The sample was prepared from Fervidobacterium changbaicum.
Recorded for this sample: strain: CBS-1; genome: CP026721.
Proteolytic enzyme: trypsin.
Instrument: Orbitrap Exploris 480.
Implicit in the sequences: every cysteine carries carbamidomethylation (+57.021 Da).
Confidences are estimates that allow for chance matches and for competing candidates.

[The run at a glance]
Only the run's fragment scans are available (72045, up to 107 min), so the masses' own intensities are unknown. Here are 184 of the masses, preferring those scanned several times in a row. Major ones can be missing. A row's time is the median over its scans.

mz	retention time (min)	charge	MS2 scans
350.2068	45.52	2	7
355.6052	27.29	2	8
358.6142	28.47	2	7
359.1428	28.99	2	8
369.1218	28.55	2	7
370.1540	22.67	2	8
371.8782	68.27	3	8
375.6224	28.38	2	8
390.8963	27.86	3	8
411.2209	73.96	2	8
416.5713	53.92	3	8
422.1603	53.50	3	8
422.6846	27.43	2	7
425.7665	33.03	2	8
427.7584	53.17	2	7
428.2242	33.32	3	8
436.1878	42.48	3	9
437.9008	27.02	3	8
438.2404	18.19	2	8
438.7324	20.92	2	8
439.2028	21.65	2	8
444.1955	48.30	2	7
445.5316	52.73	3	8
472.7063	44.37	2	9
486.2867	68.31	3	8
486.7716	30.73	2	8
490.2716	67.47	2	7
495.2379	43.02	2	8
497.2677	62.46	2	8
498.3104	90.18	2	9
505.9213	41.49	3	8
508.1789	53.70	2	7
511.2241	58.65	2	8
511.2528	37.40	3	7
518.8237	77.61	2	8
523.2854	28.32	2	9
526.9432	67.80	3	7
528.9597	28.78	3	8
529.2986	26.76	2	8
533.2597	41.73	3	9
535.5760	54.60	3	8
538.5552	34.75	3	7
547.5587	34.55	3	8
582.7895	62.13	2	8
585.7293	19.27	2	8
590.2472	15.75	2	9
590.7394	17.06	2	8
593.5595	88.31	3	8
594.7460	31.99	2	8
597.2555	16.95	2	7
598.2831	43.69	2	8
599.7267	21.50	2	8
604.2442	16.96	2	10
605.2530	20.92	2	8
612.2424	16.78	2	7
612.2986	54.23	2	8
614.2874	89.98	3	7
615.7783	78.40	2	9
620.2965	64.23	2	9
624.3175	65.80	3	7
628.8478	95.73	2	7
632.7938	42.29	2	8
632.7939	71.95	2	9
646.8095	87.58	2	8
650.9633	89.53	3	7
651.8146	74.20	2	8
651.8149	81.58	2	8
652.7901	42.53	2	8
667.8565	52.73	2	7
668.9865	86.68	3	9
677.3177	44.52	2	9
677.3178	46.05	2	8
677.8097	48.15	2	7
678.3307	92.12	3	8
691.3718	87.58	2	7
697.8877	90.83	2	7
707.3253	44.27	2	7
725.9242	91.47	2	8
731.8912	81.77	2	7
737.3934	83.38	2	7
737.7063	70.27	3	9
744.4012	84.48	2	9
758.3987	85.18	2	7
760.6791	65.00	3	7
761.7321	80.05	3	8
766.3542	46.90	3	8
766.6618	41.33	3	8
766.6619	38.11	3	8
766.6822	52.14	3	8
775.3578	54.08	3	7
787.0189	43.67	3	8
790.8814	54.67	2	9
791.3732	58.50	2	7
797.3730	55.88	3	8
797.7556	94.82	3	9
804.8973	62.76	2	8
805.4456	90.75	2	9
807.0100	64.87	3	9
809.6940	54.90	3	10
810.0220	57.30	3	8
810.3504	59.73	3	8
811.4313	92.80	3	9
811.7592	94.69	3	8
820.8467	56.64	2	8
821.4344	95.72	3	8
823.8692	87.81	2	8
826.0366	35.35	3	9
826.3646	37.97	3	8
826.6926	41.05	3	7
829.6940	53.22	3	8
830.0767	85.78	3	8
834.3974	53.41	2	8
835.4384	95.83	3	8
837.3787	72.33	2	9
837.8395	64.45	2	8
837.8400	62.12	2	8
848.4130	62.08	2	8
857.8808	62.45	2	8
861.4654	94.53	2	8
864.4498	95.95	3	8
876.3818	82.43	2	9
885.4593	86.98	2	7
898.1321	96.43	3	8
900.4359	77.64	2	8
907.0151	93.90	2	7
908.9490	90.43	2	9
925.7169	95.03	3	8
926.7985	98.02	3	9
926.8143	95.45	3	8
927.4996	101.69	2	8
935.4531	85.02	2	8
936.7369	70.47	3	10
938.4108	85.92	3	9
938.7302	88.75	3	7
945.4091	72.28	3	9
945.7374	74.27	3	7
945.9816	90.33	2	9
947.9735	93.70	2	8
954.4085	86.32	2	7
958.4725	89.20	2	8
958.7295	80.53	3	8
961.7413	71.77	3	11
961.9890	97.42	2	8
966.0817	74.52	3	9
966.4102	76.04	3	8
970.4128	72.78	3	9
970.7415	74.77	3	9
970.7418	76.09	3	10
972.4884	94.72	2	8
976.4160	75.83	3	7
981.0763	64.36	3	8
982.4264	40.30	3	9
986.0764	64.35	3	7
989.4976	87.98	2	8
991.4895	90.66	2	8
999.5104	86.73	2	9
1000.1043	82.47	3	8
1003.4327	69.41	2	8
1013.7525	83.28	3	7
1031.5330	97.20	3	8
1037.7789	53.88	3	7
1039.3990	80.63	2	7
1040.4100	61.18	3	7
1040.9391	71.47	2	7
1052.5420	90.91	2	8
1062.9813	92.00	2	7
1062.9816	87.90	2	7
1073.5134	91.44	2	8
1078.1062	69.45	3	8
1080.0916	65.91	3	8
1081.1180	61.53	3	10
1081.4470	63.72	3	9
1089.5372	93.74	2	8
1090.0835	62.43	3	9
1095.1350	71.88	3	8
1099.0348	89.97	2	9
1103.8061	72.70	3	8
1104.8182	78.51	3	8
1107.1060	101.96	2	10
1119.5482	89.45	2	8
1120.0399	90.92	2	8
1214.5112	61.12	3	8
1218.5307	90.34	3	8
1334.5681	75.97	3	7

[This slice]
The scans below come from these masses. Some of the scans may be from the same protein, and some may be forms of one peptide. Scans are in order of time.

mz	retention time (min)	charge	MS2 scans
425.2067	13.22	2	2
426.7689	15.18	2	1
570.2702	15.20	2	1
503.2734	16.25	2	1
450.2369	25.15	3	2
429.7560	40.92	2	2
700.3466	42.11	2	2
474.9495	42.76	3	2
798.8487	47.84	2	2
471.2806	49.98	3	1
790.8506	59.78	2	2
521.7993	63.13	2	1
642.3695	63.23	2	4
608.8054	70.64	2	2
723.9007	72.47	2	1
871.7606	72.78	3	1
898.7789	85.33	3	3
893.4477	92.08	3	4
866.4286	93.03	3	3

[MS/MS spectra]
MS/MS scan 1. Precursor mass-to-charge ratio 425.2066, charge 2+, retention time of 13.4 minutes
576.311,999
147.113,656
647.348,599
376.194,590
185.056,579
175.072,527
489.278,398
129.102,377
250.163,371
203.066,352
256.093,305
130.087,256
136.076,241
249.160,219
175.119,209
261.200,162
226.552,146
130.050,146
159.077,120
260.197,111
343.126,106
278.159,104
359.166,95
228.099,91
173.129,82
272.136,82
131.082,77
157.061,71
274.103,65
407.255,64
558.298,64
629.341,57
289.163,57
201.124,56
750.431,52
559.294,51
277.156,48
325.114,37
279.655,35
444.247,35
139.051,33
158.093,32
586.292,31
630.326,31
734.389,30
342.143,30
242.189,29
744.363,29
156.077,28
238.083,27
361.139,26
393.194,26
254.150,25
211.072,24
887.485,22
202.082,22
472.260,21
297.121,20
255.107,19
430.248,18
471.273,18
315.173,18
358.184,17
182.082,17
Possible peptides:
* DSASISNR (very strong, 99%)
From: M42 family peptidase (CBS1_07220, A0AAE5XCM4)
Fragment assignments: {"SA-CO internal": 131.082, "y(1)-NH3": 158.093, "SA internal": 159.077, "SI-CO internal": 173.129, "a(2)": 175.072, "y(1)": 175.119, "b(2)-H2O": 185.056, "SI internal": 201.124, "SN internal": 202.082, "b(2)": 203.066, "b(3)-H2O": 256.093, "y(2)-NH3": 272.136, "b(3)": 274.103, "y(5)-H2O²⁺": 279.655, "y(2)": 289.163, "y(6)-H2O²⁺": 315.173, "b(4)-H2O": 343.126, "y(3)-H2O": 358.184, "y(3)-NH3": 359.166, "b(4)": 361.139, "y(3)": 376.194, "y(4)": 489.278, "y(5)-H2O": 558.298, "y(5)": 576.311, "y(6)-H2O": 629.341, "y(6)-NH3": 630.326, "y(6)": 647.348}

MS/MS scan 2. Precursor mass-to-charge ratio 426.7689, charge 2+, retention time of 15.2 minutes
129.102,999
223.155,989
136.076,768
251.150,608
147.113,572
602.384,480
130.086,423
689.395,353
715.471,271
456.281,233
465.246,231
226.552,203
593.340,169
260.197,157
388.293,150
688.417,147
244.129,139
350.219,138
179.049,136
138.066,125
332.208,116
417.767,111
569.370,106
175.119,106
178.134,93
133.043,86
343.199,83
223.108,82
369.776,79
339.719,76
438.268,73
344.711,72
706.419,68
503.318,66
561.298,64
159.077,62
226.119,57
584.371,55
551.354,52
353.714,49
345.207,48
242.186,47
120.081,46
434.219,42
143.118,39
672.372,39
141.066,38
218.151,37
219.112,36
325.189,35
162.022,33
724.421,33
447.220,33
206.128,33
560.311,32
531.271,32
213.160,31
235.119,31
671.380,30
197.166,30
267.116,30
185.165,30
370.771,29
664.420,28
Possible peptides:
* HIVDKLK (very strong, 99%)
From: M42 family peptidase (CBS1_07220, A0AAE5XCM4)
Fragment assignments: {"y(1)-H2O": 129.102, "y(1)-NH3": 130.086, "y(1)": 147.113, "IV-CO internal": 185.165, "IV internal": 213.160, "a(2)": 223.155, "y(2)-H2O": 242.186, "DK internal": 244.129, "b(2)": 251.150, "y(2)": 260.197, "b(3)-H2O": 332.208, "VDK internal": 343.199, "b(6)-H2O²⁺": 344.711, "b(6)-NH3²⁺": 345.207, "b(3)": 350.219, "b(6)²⁺": 353.714, "y(3)": 388.293, "p-H2O²⁺": 417.767, "IVDK internal": 456.281, "b(4)": 465.246, "y(4)": 503.318, "y(5)-H2O": 584.371, "b(5)": 593.340, "y(5)": 602.384, "b(6)-H2O": 688.417, "b(6)-NH3": 689.395, "b(6)": 706.419, "y(6)": 715.471}

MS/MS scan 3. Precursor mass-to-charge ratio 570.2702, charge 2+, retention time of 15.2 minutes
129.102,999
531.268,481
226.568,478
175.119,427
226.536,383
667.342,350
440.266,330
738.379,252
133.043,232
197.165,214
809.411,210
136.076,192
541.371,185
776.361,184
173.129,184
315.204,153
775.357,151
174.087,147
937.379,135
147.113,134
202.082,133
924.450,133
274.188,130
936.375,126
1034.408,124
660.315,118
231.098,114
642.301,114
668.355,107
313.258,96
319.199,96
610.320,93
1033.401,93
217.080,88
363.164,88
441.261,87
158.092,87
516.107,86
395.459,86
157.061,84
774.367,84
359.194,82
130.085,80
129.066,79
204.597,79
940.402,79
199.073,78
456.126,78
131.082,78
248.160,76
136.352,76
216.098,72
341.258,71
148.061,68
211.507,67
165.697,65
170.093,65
Possible peptides:
* GGTDAAGYQATK (very strong, 99%)
From: M42 family peptidase (CBS1_07220, A0AAE5XCM4)
Fragment assignments: {"y(1)-H2O": 129.102, "y(1)-NH3": 130.085, "immonium Y": 136.076, "y(1)": 147.113, "b(3)": 216.098, "y(2)": 248.160, "y(3)": 319.199, "y(5)": 610.320, "y(6)": 667.342, "y(7)": 738.379, "y(8)": 809.411, "y(9)": 924.450}

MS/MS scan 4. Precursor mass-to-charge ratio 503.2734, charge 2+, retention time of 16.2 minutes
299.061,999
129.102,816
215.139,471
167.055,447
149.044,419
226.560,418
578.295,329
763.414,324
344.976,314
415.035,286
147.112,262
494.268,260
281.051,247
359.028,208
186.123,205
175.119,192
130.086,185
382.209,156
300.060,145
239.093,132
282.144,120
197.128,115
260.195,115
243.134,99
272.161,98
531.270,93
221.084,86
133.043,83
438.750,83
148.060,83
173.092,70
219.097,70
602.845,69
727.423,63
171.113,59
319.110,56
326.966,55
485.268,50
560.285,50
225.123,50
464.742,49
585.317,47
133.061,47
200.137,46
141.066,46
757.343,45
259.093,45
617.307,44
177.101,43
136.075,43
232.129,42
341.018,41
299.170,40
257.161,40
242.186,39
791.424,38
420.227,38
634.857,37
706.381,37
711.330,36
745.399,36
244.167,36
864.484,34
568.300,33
Possible peptides:
* ELGKGTCIK (very strong, 99%)
From: M42 family peptidase (CBS1_07220, A0AAE5XCM4)
Fragment assignments: {"y(1)-H2O": 129.102, "y(1)-NH3": 130.086, "immonium C(cam)": 133.043, "y(1)": 147.112, "a(2)": 215.139, "b(2)-H2O": 225.123, "y(2)-H2O": 242.186, "b(2)": 243.134, "y(2)": 260.195, "a(3)": 272.161, "b(3)-H2O": 282.144, "y(7)²⁺": 382.209, "y(3)": 420.227, "y(8)²⁺": 438.750, "b(5)": 485.268, "p-H2O²⁺": 494.268, "y(5)-H2O": 560.285, "b(6)-H2O": 568.300, "y(5)": 578.295, "y(6)": 706.381, "y(7)-H2O": 745.399, "y(7)": 763.414}

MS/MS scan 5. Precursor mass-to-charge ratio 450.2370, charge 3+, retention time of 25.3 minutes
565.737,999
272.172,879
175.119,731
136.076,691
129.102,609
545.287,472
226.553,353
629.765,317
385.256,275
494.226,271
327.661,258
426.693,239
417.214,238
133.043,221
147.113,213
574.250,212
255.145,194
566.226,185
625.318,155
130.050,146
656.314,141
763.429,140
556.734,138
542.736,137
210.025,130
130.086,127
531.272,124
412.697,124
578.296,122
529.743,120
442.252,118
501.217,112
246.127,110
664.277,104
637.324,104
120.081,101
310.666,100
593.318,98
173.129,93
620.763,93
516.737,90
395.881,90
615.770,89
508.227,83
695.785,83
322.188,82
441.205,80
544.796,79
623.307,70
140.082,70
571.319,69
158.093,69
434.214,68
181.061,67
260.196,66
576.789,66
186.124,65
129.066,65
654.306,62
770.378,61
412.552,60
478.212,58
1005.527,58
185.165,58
Against scan 4, the neutral mass is about 343.16 Da heavier. The peaks in common include scan 4's y(1), y(2) and y(5).
Possible peptides:
* VPM(ox)ELGKGTCIK (strong, 90%)
From: M42 family peptidase (CBS1_07220, A0AAE5XCM4)
Fragment assignments: {"y(1)-H2O": 129.102, "y(1)-NH3": 130.086, "immonium C(cam)": 133.043, "y(1)": 147.113, "y(2)": 260.196, "y(11)³⁺": 417.214, "y(10)²⁺": 576.789, "y(5)": 578.296, "y(11)-CH4SO²⁺": 593.318, "y(11)²⁺": 625.318}

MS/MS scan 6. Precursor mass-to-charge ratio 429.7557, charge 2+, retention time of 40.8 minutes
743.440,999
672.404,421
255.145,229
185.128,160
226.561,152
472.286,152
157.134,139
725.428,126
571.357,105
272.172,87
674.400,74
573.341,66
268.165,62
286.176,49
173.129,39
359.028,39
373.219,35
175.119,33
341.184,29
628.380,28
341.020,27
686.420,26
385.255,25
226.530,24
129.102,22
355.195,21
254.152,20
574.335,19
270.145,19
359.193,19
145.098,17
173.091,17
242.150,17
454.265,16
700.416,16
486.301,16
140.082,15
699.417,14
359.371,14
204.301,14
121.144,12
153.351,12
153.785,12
Possible peptides:
* ATISIPTR (very weak, 30%)
* ATISITPR (very weak, 5%)
The peaks leave doubt about the order of one residue pair.
From: M42 family peptidase (CBS1_07220, A0AAE5XCM4), if the peptide is right
Fragment assignments for the leading candidate: {"a(2)": 145.098, "b(2)": 173.091, "y(1)": 175.119, "b(3)-H2O": 268.165, "b(3)": 286.176, "b(4)-H2O": 355.195, "y(3)": 373.219, "y(5)": 573.341, "y(6)": 686.420}

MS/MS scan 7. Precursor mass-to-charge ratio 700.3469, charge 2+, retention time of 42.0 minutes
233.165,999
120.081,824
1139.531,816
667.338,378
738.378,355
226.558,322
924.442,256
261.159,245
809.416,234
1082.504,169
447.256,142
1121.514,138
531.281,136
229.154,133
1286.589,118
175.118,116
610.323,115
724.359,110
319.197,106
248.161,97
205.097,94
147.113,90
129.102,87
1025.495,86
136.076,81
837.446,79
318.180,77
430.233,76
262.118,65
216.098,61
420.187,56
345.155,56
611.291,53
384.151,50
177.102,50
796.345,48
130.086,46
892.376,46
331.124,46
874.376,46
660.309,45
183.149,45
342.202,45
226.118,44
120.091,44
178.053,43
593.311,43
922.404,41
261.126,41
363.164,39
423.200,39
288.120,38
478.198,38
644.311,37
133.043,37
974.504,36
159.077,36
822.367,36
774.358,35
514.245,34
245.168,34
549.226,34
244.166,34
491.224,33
Compared with scan 3, the neutral mass is about 260.15 Da heavier. The peaks in common include scan 3's y(1), y(2), y(3), y(5), y(6), y(7), y(8) and y(9).
Possible peptides:
* IFGGTDAAGYQATK (very strong, 99%)
From: M42 family peptidase (CBS1_07220, A0AAE5XCM4)
Fragment assignments: {"immonium F": 120.081, "y(1)-H2O": 129.102, "y(1)-NH3": 130.086, "immonium Y": 136.076, "y(1)": 147.113, "GT internal": 159.077, "FG-CO internal": 177.102, "FG internal": 205.097, "GGT internal": 216.098, "a(2)": 233.165, "y(2)": 248.161, "b(2)": 261.159, "FGG internal": 262.118, "TDA internal": 288.120, "b(3)": 318.180, "y(3)": 319.197, "GGTD internal": 331.124, "YQA internal": 363.164, "AGYQ internal": 420.187, "y(4)-NH3": 430.233, "y(4)": 447.256, "y(5)": 610.323, "b(7)-H2O": 644.311, "y(6)": 667.338, "y(7)": 738.378, "y(8)": 809.416, "y(9)": 924.442, "y(10)": 1025.495, "y(11)": 1082.504, "y(12)-H2O": 1121.514, "y(12)": 1139.531, "y(13)": 1286.589}

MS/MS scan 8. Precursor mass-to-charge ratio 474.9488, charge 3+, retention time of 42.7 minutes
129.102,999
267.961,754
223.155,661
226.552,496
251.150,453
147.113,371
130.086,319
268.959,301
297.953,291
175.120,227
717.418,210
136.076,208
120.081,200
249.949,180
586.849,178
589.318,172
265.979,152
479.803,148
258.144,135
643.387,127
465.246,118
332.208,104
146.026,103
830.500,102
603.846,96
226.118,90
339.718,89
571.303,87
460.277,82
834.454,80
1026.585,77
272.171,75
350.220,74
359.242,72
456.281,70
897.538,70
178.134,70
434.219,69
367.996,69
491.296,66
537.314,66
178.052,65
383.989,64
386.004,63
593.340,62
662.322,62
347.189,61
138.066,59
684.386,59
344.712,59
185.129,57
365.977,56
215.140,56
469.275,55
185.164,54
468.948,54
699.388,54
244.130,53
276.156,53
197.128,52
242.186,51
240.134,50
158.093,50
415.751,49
Against scan 2, the neutral mass is about 570.30 Da heavier. Shared peaks include scan 2's b(2), b(3), b(4), b(5) and y(1). Moved by the same mass: scan 2's y(2) to 830.500 (y(7) here).
Possible peptides:
* HIVDKLKELAEK (very strong, 99%)
From: M42 family peptidase (CBS1_07220, A0AAE5XCM4)
Fragment assignments: {"y(1)-H2O": 129.102, "y(1)-NH3": 130.086, "y(1)": 147.113, "a(2)": 223.155, "b(2)": 251.150, "y(2)-H2O": 258.144, "y(2)": 276.156, "b(3)-H2O": 332.208, "b(6)-H2O²⁺": 344.712, "y(3)": 347.189, "b(3)": 350.220, "y(7)²⁺": 415.751, "IVDK internal": 456.281, "y(4)": 460.277, "b(4)": 465.246, "p-H2O³⁺": 468.948, "p-NH3³⁺": 469.275, "y(8)²⁺": 479.803, "y(9)²⁺": 537.314, "y(5)-H2O": 571.303, "y(10)²⁺": 586.849, "y(5)": 589.318, "b(5)": 593.340, "y(11)²⁺": 643.387, "y(6)": 717.418, "y(7)": 830.500}

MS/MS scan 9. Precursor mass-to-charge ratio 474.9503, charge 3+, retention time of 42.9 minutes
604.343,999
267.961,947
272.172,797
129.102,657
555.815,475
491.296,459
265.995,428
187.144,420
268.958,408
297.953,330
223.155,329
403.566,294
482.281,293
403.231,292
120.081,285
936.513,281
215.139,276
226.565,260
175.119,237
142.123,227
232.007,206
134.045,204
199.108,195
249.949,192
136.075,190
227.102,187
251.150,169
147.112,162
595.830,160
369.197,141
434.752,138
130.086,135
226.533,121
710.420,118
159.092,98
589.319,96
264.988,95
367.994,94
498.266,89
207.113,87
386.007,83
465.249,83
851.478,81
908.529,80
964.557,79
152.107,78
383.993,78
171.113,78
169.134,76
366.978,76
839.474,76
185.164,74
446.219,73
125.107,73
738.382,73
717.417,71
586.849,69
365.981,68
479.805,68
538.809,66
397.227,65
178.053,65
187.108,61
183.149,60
Same precursor as scan 8 and at about the same time. Recurring here: scan 8's b(2), b(4), y(1), y(5), y(6), y(8)²⁺ and y(10)²⁺.
Possible peptides:
* HIVDKLKELAEK (strong, 90%)
From: M42 family peptidase (CBS1_07220, A0AAE5XCM4)
Fragment assignments: {"y(1)-H2O": 129.102, "y(1)-NH3": 130.086, "y(1)": 147.112, "a(2)": 223.155, "b(2)": 251.150, "b(4)": 465.249, "y(8)²⁺": 479.805, "b(8)²⁺": 482.281, "y(10)²⁺": 586.849, "y(5)": 589.319, "y(6)": 717.417}

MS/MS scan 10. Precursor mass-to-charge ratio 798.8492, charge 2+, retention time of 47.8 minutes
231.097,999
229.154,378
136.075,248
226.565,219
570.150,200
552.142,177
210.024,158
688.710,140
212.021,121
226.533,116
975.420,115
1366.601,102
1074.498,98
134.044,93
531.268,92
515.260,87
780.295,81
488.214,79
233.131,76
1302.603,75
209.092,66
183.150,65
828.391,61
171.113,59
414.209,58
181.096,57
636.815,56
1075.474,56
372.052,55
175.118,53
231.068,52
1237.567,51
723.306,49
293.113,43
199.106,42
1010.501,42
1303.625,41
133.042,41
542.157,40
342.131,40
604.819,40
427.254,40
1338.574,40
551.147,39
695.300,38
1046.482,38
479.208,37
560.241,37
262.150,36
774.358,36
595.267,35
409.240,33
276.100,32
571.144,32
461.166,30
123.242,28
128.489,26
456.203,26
Possible peptides:
* YIHTPSEM(ox)VYEPD (very strong, 99%)
From: M42 family peptidase (CBS1_07220, A0AAE5XCM4)
Fragment assignments: {"y(1)": 134.044, "immonium Y": 136.075, "y(2)": 231.097, "y(3)-H2O": 342.131, "b(3)": 414.209, "PSEM(ox) internal": 461.166, "b(8)-H2O²⁺": 479.208, "b(8)²⁺": 488.214, "b(4)": 515.260, "PSEM(ox)V internal": 560.241, "b(7)": 828.391, "b(8)": 975.420, "b(9)": 1074.498, "b(10)": 1237.567, "b(11)-CH4SO": 1302.603, "b(11)": 1366.601}

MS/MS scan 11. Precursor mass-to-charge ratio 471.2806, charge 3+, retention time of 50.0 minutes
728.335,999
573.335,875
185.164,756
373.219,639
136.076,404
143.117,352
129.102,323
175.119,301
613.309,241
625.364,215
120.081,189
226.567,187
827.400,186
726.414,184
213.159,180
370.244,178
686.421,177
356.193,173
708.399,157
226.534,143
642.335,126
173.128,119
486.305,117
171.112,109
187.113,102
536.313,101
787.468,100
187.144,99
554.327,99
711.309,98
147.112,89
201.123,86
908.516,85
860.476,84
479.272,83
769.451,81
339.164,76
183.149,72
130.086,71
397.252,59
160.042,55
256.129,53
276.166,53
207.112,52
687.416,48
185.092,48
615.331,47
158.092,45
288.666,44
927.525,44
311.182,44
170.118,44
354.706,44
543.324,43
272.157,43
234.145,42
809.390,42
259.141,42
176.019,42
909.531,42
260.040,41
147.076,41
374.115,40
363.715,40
Possible peptides:
* KAGIPSATISIPTR (very strong, 99%)
From: M42 family peptidase (CBS1_07220, A0AAE5XCM4)
Fragment assignments: {"b(3)-H2O²⁺": 120.081, "GI-CO internal": 143.117, "y(1)-NH3": 158.092, "GI internal": 171.112, "IS-CO internal": 173.128, "y(1)": 175.119, "PS internal": 185.092, "y(3)²⁺": 187.113, "IS internal": 201.123, "PSA internal": 256.129, "y(2)-NH3": 259.141, "y(2)": 276.166, "b(8)-H2O²⁺": 354.706, "y(3)-NH3": 356.193, "b(8)²⁺": 363.715, "b(4)": 370.244, "y(3)": 373.219, "y(4)": 486.305, "b(6)-H2O": 536.313, "b(6)": 554.327, "y(5)": 573.335, "b(7)": 625.364, "y(6)": 686.421, "b(8)-H2O": 708.399, "b(8)": 726.414, "y(7)-H2O": 769.451, "y(7)": 787.468, "b(10)-H2O": 908.516, "y(9)-H2O": 927.525}

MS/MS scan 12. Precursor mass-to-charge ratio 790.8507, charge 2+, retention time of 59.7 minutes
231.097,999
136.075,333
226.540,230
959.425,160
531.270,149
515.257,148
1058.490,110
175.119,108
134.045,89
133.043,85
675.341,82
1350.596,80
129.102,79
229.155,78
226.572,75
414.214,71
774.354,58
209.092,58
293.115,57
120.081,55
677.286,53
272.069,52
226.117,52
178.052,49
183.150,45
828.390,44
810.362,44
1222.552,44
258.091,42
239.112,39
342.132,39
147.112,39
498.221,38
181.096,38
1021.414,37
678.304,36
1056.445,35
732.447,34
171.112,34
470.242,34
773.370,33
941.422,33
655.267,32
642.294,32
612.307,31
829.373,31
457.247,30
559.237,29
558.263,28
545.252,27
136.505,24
Relative to scan 10, the neutral mass is about 16.00 Da lighter. Shared peaks include that scan's b(3), b(4), b(7), y(1) and y(2). Shifted by that mass: scan 10's b(8) to 959.425, b(9) to 1058.490, b(11) to 1350.596.
Possible peptides:
* YIHTPSEMVYEPD (very strong, 99%)
From: M42 family peptidase (CBS1_07220, A0AAE5XCM4)
Fragment assignments: {"y(1)": 134.045, "immonium Y": 136.075, "y(2)": 231.097, "HT internal": 239.112, "y(3)-H2O": 342.132, "b(3)": 414.214, "b(4)": 515.257, "b(5)": 612.307, "b(7)-H2O": 810.362, "b(7)": 828.390, "b(8)-H2O": 941.422, "b(8)": 959.425, "b(9)": 1058.490, "b(11)": 1350.596}

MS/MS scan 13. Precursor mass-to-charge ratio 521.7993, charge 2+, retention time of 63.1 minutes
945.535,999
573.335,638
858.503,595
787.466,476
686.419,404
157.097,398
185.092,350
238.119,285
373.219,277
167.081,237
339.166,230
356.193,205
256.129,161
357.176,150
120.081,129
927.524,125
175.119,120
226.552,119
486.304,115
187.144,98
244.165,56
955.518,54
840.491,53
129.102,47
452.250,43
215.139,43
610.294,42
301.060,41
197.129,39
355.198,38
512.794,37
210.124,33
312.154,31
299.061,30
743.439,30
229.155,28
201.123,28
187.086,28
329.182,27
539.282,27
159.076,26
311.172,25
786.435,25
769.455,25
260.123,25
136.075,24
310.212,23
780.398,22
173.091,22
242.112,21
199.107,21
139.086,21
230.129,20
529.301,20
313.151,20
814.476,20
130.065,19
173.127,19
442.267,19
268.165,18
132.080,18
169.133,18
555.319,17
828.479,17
Relative to scan 11, the neutral mass is about 369.24 Da lighter. The peaks in common include scan 11's y(1), y(3), y(4), y(5), y(6) and y(7). Moved by the same mass: that scan's b(6) to 185.092 (b(2) here), b(7) to 256.129 (b(3) here), b(8) to 357.176 (b(4) here).
Possible peptides:
* PSATISIPTR (very strong, 99%)
From: M42 family peptidase (CBS1_07220, A0AAE5XCM4)
Fragment assignments: {"a(2)": 157.097, "SA internal": 159.076, "b(2)-H2O": 167.081, "AT internal": 173.091, "IS-CO internal": 173.127, "y(1)": 175.119, "b(2)": 185.092, "TI-CO internal": 187.144, "TI-H2O internal": 197.129, "PT internal": 199.107, "IS internal": 201.123, "TI internal": 215.139, "b(3)-H2O": 238.119, "SAT-H2O internal": 242.112, "b(3)": 256.129, "SAT internal": 260.123, "a(4)": 329.182, "b(4)-H2O": 339.166, "y(3)-NH3": 356.193, "b(4)": 357.176, "y(3)": 373.219, "b(5)-H2O": 452.250, "y(4)": 486.304, "p-H2O²⁺": 512.794, "b(6)-H2O": 539.282, "y(5)-H2O": 555.319, "y(5)": 573.335, "y(6)": 686.419, "y(7)-H2O": 769.455, "y(7)": 787.466, "y(8)-H2O": 840.491, "y(8)": 858.503, "y(9)-H2O": 927.524, "y(9)": 945.535}

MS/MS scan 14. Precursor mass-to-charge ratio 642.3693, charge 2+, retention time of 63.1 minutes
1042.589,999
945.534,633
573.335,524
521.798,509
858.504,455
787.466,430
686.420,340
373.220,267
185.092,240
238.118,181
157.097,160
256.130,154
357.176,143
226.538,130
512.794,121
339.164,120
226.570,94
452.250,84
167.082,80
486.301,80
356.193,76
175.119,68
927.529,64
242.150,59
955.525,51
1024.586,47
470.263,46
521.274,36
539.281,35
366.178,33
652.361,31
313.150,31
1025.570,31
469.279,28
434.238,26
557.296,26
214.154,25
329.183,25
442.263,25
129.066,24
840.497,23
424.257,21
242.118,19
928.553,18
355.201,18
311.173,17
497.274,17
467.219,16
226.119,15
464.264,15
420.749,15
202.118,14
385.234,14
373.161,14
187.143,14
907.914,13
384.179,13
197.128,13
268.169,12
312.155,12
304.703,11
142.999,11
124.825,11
Against scan 11, this peptide measures about 128.10 Da lighter. Shared peaks include scan 11's y(1), y(3), y(4), y(5), y(6) and y(7). Shifted by that mass: that scan's b(4) to 242.150 (b(3) here), b(7) to 497.274 (b(6) here).
Possible peptides:
* AGIPSATISIPTR (very strong, 99%)
From: M42 family peptidase (CBS1_07220, A0AAE5XCM4)
Fragment assignments: {"b(2)": 129.066, "PS-CO internal": 157.097, "PS-H2O internal": 167.082, "y(1)": 175.119, "PS internal": 185.092, "a(3)": 214.154, "PSA-H2O internal": 238.118, "b(3)": 242.150, "PSA internal": 256.130, "y(3)-NH3": 356.193, "PSAT internal": 357.176, "y(3)": 373.220, "y(7)-H2O²⁺": 385.234, "y(8)-H2O²⁺": 420.749, "y(9)-H2O²⁺": 464.264, "y(4)-NH3": 469.279, "PSATI internal": 470.263, "y(4)": 486.301, "b(6)": 497.274, "y(10)-H2O²⁺": 512.794, "y(10)²⁺": 521.798, "PSATIS internal": 557.296, "y(5)": 573.335, "y(6)": 686.420, "y(7)": 787.466, "y(8)-H2O": 840.497, "y(8)": 858.504, "y(9)-H2O": 927.529, "y(9)": 945.534, "y(10)-H2O": 1024.586, "y(10)-NH3": 1025.570, "y(10)": 1042.589}

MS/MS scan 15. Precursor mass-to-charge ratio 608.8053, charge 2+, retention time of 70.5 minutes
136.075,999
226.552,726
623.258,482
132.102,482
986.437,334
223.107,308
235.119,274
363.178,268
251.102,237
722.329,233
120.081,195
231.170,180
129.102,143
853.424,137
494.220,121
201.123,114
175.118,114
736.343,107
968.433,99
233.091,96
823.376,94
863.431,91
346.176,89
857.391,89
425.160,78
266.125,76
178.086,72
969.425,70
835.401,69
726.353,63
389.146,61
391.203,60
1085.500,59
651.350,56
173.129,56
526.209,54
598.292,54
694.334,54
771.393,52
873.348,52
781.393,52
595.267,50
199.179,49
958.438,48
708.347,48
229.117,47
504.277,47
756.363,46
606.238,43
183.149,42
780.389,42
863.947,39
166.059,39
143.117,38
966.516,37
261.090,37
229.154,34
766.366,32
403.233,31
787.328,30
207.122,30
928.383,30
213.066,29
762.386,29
Possible peptides:
* YSIPHQMEVL (very strong, 99%)
From: M42 family peptidase (CBS1_07220, A0AAE5XCM4)
Fragment assignments: {"y(1)": 132.102, "immonium Y": 136.075, "SI-CO internal": 173.129, "SI internal": 201.123, "PH-CO internal": 207.122, "a(2)": 223.107, "EV internal": 229.117, "y(2)": 231.170, "b(2)-H2O": 233.091, "PH internal": 235.119, "b(2)": 251.102, "ME internal": 261.090, "HQ internal": 266.125, "b(3)-H2O": 346.176, "PHQ internal": 363.178, "QME internal": 389.146, "PHQM internal": 494.220, "HQME internal": 526.209, "b(5)": 598.292, "PHQME internal": 623.258, "b(6)-H2O": 708.347, "PHQMEV internal": 722.329, "b(6)": 726.353, "y(6)": 756.363, "y(7)-H2O": 835.401, "y(7)": 853.424, "b(7)": 857.391, "a(8)": 958.438, "y(8)": 966.516, "b(8)-H2O": 968.433, "b(8)-NH3": 969.425, "b(8)": 986.437, "b(9)": 1085.500}

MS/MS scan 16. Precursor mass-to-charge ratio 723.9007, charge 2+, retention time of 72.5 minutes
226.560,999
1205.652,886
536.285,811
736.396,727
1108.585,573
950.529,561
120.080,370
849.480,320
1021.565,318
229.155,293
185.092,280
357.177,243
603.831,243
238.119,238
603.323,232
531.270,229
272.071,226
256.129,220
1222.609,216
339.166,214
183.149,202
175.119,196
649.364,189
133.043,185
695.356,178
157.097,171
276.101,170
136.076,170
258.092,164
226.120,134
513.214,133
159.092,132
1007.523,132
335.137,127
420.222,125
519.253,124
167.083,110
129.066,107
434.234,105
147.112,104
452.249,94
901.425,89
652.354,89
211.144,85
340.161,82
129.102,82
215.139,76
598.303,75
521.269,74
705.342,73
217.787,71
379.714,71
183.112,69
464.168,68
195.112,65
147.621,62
Compared with scan 14, the neutral mass is about 163.06 Da heavier. The peaks in common include that scan's b(2). Shifted by that mass: that scan's y(3) to 536.285 (y(4) here), y(4) to 649.364 (y(5) here), y(5) to 736.396 (y(6) here), y(6) to 849.480 (y(7) here), y(7) to 950.529 (y(8) here).
Possible peptides:
* AGIPSATISIPTRY (very strong, 99%)
From: M42 family peptidase (CBS1_07220, A0AAE5XCM4)
Fragment assignments: {"b(2)": 129.066, "immonium Y": 136.076, "PS-CO internal": 157.097, "PS-H2O internal": 167.083, "IP-CO internal": 183.149, "PS internal": 185.092, "IP internal": 211.144, "TI internal": 215.139, "PSA-H2O internal": 238.119, "PSA internal": 256.129, "PSAT internal": 357.177, "y(4)-NH3": 519.253, "y(4)": 536.285, "y(11)²⁺": 603.323, "y(5)": 649.364, "y(6)": 736.396, "y(7)": 849.480, "y(8)": 950.529, "y(9)": 1021.565, "y(10)": 1108.585, "y(11)": 1205.652}

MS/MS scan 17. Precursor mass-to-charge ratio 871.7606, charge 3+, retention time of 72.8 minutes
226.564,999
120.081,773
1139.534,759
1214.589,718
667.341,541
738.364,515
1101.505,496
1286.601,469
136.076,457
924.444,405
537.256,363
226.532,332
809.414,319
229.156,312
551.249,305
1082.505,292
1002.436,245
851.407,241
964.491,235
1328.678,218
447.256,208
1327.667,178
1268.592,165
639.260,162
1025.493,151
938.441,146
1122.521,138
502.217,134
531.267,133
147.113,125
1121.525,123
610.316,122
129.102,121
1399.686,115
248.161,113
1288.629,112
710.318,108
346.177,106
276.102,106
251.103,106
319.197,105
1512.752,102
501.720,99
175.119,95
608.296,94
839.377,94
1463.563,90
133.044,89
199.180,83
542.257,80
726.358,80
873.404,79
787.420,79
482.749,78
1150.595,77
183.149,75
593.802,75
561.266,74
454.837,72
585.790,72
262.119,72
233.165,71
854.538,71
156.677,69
Against scan 7, this peptide measures about 1213.58 Da heavier. Recurring here: scan 7's y(5), y(6), y(8), y(9), y(10), y(11), y(12) and y(13).
Possible peptides:
* YSIPHQM(ox)EVLIFGGTDAAGYQATK (very strong, 99%)
From: M42 family peptidase (CBS1_07220, A0AAE5XCM4)
Fragment assignments: {"immonium F": 120.081, "y(1)-H2O": 129.102, "immonium Y": 136.076, "y(1)": 147.113, "y(2)": 248.161, "b(2)": 251.103, "FGG internal": 262.119, "QM(ox) internal": 276.102, "y(3)": 319.197, "b(3)-H2O": 346.177, "y(4)": 447.256, "b(8)²⁺": 501.720, "b(9)-H2O²⁺": 542.257, "b(9)²⁺": 551.249, "y(12)-H2O²⁺": 561.266, "y(5)": 610.316, "PHQM(ox)E internal": 639.260, "y(6)": 667.341, "b(6)": 726.358, "y(8)": 809.414, "y(9)": 924.444, "b(17)²⁺": 938.441, "b(8)": 1002.436, "y(10)": 1025.493, "y(11)": 1082.505, "b(9)": 1101.505, "y(12)-H2O": 1121.525, "y(12)-H2O M+1": 1122.521, "y(12)": 1139.534, "b(10)-CH4SO": 1150.595, "b(10)": 1214.589, "y(13)-H2O": 1268.592, "y(13)": 1286.601, "b(11)": 1327.667, "b(11) M+1": 1328.678, "y(14)": 1399.686}

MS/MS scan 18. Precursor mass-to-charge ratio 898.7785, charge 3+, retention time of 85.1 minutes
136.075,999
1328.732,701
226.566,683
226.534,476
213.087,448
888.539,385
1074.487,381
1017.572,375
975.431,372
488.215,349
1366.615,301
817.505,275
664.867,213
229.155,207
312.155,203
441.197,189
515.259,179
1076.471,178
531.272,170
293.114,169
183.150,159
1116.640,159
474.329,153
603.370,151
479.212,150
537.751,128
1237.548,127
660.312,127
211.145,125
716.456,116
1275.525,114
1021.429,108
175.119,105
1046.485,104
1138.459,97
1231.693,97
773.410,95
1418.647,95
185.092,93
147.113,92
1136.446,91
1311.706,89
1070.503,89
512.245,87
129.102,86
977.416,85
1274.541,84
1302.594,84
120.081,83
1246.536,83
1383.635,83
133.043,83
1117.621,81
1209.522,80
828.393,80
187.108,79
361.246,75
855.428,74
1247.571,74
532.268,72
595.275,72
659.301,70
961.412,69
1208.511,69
Relative to scan 10, the neutral mass is about 1097.63 Da heavier. Recurring here: that scan's b(4), b(7), b(8), b(8)²⁺, b(9), b(10) and b(11). Shifted by that mass: that scan's y(1) to 1231.693 (y(11) here), y(2) to 1328.732 (y(12) here).
Possible peptides:
* YIHTPSEM(ox)VYEPDVEATIELTIK (very strong, 99%)
From: M42 family peptidase (CBS1_07220, A0AAE5XCM4)
Fragment assignments: {"y(1)-H2O": 129.102, "immonium Y": 136.075, "y(1)": 147.113, "PS internal": 185.092, "PD internal": 213.087, "y(4)-NH3²⁺": 229.155, "YE internal": 293.114, "PDV internal": 312.155, "y(3)": 361.246, "EPDV internal": 441.197, "y(4)": 474.329, "b(8)-H2O²⁺": 479.212, "b(8)²⁺": 488.215, "b(4)": 515.259, "b(9)²⁺": 537.751, "y(5)": 603.370, "y(12)²⁺": 664.867, "y(6)": 716.456, "y(7)": 817.505, "b(7)": 828.393, "y(8)": 888.539, "b(8)": 975.431, "y(9)": 1017.572, "b(18)²⁺": 1046.485, "b(9)": 1074.487, "y(10)": 1116.640, "y(11)": 1231.693, "b(10)": 1237.548, "b(11)-CH4SO": 1302.594, "y(12)-NH3": 1311.706, "y(12)": 1328.732, "b(11)": 1366.615}

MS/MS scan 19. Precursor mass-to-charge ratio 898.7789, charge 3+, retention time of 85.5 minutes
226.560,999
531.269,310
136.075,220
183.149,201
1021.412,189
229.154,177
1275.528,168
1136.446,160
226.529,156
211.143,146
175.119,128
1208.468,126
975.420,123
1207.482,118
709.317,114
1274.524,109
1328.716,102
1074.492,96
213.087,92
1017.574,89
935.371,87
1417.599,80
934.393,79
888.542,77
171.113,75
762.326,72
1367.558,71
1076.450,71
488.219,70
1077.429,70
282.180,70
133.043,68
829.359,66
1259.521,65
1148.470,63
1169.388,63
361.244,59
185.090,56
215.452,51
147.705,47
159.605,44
The same precursor as scan 18 and at about the same time. Recurring here: scan 18's b(8), b(8)²⁺, b(9), y(3), y(8), y(9) and y(12).
Possible peptides:
* YIHTPSEM(ox)VYEPDVEATIELTIK (strong, 90%)
From: M42 family peptidase (CBS1_07220, A0AAE5XCM4)
Fragment assignments: {"immonium Y": 136.075, "y(4)-NH3²⁺": 229.154, "y(3)": 361.244, "b(8)²⁺": 488.219, "y(8)": 888.542, "b(8)": 975.420, "y(9)": 1017.574, "b(9)": 1074.492, "y(12)": 1328.716}

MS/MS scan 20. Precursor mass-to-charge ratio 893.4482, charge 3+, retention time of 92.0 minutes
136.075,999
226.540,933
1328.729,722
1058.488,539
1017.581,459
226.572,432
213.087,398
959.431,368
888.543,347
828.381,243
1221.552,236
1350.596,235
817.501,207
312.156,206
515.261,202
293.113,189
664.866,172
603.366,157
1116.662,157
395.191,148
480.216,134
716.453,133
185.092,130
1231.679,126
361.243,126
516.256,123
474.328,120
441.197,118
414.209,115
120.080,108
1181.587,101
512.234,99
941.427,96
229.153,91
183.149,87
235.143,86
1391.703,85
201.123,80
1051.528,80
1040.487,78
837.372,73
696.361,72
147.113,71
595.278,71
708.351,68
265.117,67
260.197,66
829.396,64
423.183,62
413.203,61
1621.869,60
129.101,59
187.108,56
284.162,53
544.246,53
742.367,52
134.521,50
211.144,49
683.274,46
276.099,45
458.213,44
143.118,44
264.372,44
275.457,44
Relative to scan 18, the neutral mass is about 15.99 Da lighter. Shared peaks include that scan's y(6), y(7), y(8), y(9), y(10), y(11), y(12) and y(12)²⁺. Moved by the same mass, divided by the ion's charge: scan 18's b(8) to 959.431, b(8)²⁺ to 480.216, b(9) to 1058.488, b(10) to 1221.552, b(11) to 1350.596.
Possible peptides:
* YIHTPSEMVYEPDVEATIELTIK (very strong, 99%)
From: M42 family peptidase (CBS1_07220, A0AAE5XCM4)
Fragment assignments: {"y(1)-H2O": 129.101, "immonium Y": 136.075, "y(1)": 147.113, "PS internal": 185.092, "PD internal": 213.087, "y(4)-NH3²⁺": 229.153, "y(2)": 260.197, "YE-CO internal": 265.117, "YE internal": 293.113, "PDV internal": 312.156, "y(3)": 361.243, "b(3)": 414.209, "EPDV internal": 441.197, "y(4)": 474.328, "b(8)²⁺": 480.216, "PDVEA internal": 512.234, "b(4)": 515.261, "PSEMV internal": 544.246, "y(5)": 603.366, "y(12)²⁺": 664.866, "y(6)": 716.453, "y(7)": 817.501, "b(7)": 828.381, "y(8)": 888.543, "b(8)-H2O": 941.427, "b(8)": 959.431, "y(9)": 1017.581, "b(9)-H2O": 1040.487, "b(9)": 1058.488, "y(10)": 1116.662, "b(10)": 1221.552, "y(11)": 1231.679, "y(12)": 1328.729, "b(11)": 1350.596}

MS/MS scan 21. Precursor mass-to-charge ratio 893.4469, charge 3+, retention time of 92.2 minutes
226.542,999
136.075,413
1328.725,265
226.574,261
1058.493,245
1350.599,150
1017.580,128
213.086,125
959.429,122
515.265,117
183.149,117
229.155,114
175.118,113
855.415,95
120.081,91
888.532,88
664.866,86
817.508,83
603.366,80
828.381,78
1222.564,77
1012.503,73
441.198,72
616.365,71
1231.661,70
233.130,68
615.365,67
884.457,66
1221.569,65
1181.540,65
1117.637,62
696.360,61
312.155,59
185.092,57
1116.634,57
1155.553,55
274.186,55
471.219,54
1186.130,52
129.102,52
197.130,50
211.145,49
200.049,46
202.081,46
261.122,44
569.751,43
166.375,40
The same precursor as scan 20 and at about the same time. Recurring here: scan 20's b(11), y(5), y(7), y(8), y(9), y(11), y(12) and y(12)²⁺.
Possible peptides:
* YIHTPSEMVYEPDVEATIELTIK (very strong, 99%)
From: M42 family peptidase (CBS1_07220, A0AAE5XCM4)
Fragment assignments: {"y(1)-H2O": 129.102, "immonium Y": 136.075, "PS internal": 185.092, "PD internal": 213.086, "y(4)-NH3²⁺": 229.155, "PDV internal": 312.155, "EPDV internal": 441.198, "b(8)-H2O²⁺": 471.219, "b(4)": 515.265, "y(5)": 603.366, "y(12)²⁺": 664.866, "y(7)": 817.508, "b(7)": 828.381, "y(8)": 888.532, "b(8)": 959.429, "y(9)": 1017.580, "b(9)": 1058.493, "y(10)": 1116.634, "y(10) M+1": 1117.637, "b(10)": 1221.569, "b(10) M+1": 1222.564, "y(11)": 1231.661, "y(12)": 1328.725, "b(11)": 1350.599}

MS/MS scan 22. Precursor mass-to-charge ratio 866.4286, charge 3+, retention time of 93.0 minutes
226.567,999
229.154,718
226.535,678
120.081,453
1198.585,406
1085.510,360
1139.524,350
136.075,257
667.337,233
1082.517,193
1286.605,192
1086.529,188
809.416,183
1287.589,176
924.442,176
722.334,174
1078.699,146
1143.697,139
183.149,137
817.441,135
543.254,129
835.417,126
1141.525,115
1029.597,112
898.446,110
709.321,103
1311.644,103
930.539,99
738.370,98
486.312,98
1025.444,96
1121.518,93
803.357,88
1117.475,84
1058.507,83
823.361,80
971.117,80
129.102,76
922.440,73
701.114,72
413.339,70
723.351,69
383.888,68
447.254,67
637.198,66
Relative to scan 17, the neutral mass is about 16.00 Da lighter. Shared peaks include scan 17's y(4), y(6), y(8), y(9), y(11), y(12) and y(13). Moved by the same mass, divided by the ion's charge: that scan's b(9) to 1085.510, b(9)²⁺ to 543.254, b(10) to 1198.585.
Possible peptides:
* YSIPHQMEVLIFGGTDAAGYQATK (strong, 90%)
From: M42 family peptidase (CBS1_07220, A0AAE5XCM4)
Fragment assignments: {"immonium F": 120.081, "y(1)-H2O": 129.102, "immonium Y": 136.075, "y(4)": 447.254, "b(9)²⁺": 543.254, "y(6)": 667.337, "b(6)-NH3": 709.321, "y(7)": 738.370, "y(8)": 809.416, "y(9)": 924.442, "y(11)": 1082.517, "b(9)": 1085.510, "y(12)-H2O": 1121.518, "y(12)": 1139.524, "b(10)": 1198.585, "y(13)": 1286.605}

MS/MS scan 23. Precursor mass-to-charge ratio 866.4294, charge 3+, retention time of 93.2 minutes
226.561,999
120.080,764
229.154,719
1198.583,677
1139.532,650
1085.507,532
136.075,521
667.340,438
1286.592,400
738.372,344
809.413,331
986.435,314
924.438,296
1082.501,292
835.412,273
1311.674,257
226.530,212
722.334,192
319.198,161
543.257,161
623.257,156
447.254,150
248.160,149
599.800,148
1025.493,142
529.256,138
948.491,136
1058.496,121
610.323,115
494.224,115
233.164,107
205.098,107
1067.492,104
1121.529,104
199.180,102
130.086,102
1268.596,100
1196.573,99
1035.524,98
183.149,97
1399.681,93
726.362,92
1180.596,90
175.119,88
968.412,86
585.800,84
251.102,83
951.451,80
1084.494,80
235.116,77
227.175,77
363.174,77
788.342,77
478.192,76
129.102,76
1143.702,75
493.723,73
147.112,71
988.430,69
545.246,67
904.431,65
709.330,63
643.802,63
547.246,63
The same precursor as scan 22 and at about the same time. Shared peaks include that scan's y(4), y(6), y(7), y(8), y(9), y(11), y(12) and y(13).
Possible peptides:
* YSIPHQMEVLIFGGTDAAGYQATK (very strong, 99%)
From: M42 family peptidase (CBS1_07220, A0AAE5XCM4)
Fragment assignments: {"immonium F": 120.080, "y(1)-H2O": 129.102, "y(1)-NH3": 130.086, "immonium Y": 136.075, "y(1)": 147.112, "LI-CO internal": 199.180, "FG internal": 205.098, "LI internal": 227.175, "PH internal": 235.116, "y(2)": 248.160, "b(2)": 251.102, "y(3)": 319.198, "PHQ internal": 363.174, "y(4)": 447.254, "b(8)²⁺": 493.723, "b(9)²⁺": 543.257, "b(10)²⁺": 599.800, "y(5)": 610.323, "PHQME internal": 623.257, "y(13)²⁺": 643.802, "y(6)": 667.340, "b(6)-NH3": 709.330, "b(6)": 726.362, "y(7)": 738.372, "y(8)": 809.413, "y(9)": 924.438, "b(8)": 986.435, "y(10)": 1025.493, "b(9)-H2O": 1067.492, "y(11)": 1082.501, "b(9)": 1085.507, "y(12)-H2O": 1121.529, "y(12)": 1139.532, "b(10)": 1198.583, "y(13)-H2O": 1268.596, "y(13)": 1286.592, "b(11)": 1311.674, "y(14)": 1399.681}

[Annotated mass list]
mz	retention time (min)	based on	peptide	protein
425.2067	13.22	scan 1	DSASISNR	M42 family peptidase (A0AAE5XCM4)
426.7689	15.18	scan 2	HIVDKLK	M42 family peptidase (A0AAE5XCM4)
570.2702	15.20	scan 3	GGTDAAGYQATK	M42 family peptidase (A0AAE5XCM4)
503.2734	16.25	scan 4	ELGKGTCIK	M42 family peptidase (A0AAE5XCM4)
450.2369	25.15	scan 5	VPM(ox)ELGKGTCIK	M42 family peptidase (A0AAE5XCM4)
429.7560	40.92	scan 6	ATISIPTR (only a guess)	M42 family peptidase (A0AAE5XCM4), if the peptide is right
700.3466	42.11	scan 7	IFGGTDAAGYQATK	M42 family peptidase (A0AAE5XCM4)
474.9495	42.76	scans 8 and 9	HIVDKLKELAEK	M42 family peptidase (A0AAE5XCM4)
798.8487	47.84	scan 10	YIHTPSEM(ox)VYEPD	M42 family peptidase (A0AAE5XCM4)
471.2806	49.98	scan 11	KAGIPSATISIPTR	M42 family peptidase (A0AAE5XCM4)
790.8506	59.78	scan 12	YIHTPSEMVYEPD	M42 family peptidase (A0AAE5XCM4)
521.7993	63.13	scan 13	PSATISIPTR	M42 family peptidase (A0AAE5XCM4)
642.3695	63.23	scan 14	AGIPSATISIPTR	M42 family peptidase (A0AAE5XCM4)
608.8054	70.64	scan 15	YSIPHQMEVL	M42 family peptidase (A0AAE5XCM4)
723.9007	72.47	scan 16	AGIPSATISIPTRY	M42 family peptidase (A0AAE5XCM4)
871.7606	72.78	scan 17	YSIPHQM(ox)EVLIFGGTDAAGYQATK	M42 family peptidase (A0AAE5XCM4)
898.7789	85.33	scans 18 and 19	YIHTPSEM(ox)VYEPDVEATIELTIK	M42 family peptidase (A0AAE5XCM4)
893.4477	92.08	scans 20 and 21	YIHTPSEMVYEPDVEATIELTIK	M42 family peptidase (A0AAE5XCM4)
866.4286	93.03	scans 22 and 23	YSIPHQMEVLIFGGTDAAGYQATK	M42 family peptidase (A0AAE5XCM4)

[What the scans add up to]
- Scans 1, 2, 3, 4, 5, 7, 8, 9, 10, 11, 12, 13, 14, 15, 16, 17, 18, 19, 20, 21, 22 and 23: 15 peptides of M42 family peptidase (CBS1_07220, A0AAE5XCM4). These scans cover residues 235-246 and 249-328 of its 334 residues. Scan 6 may belong here too.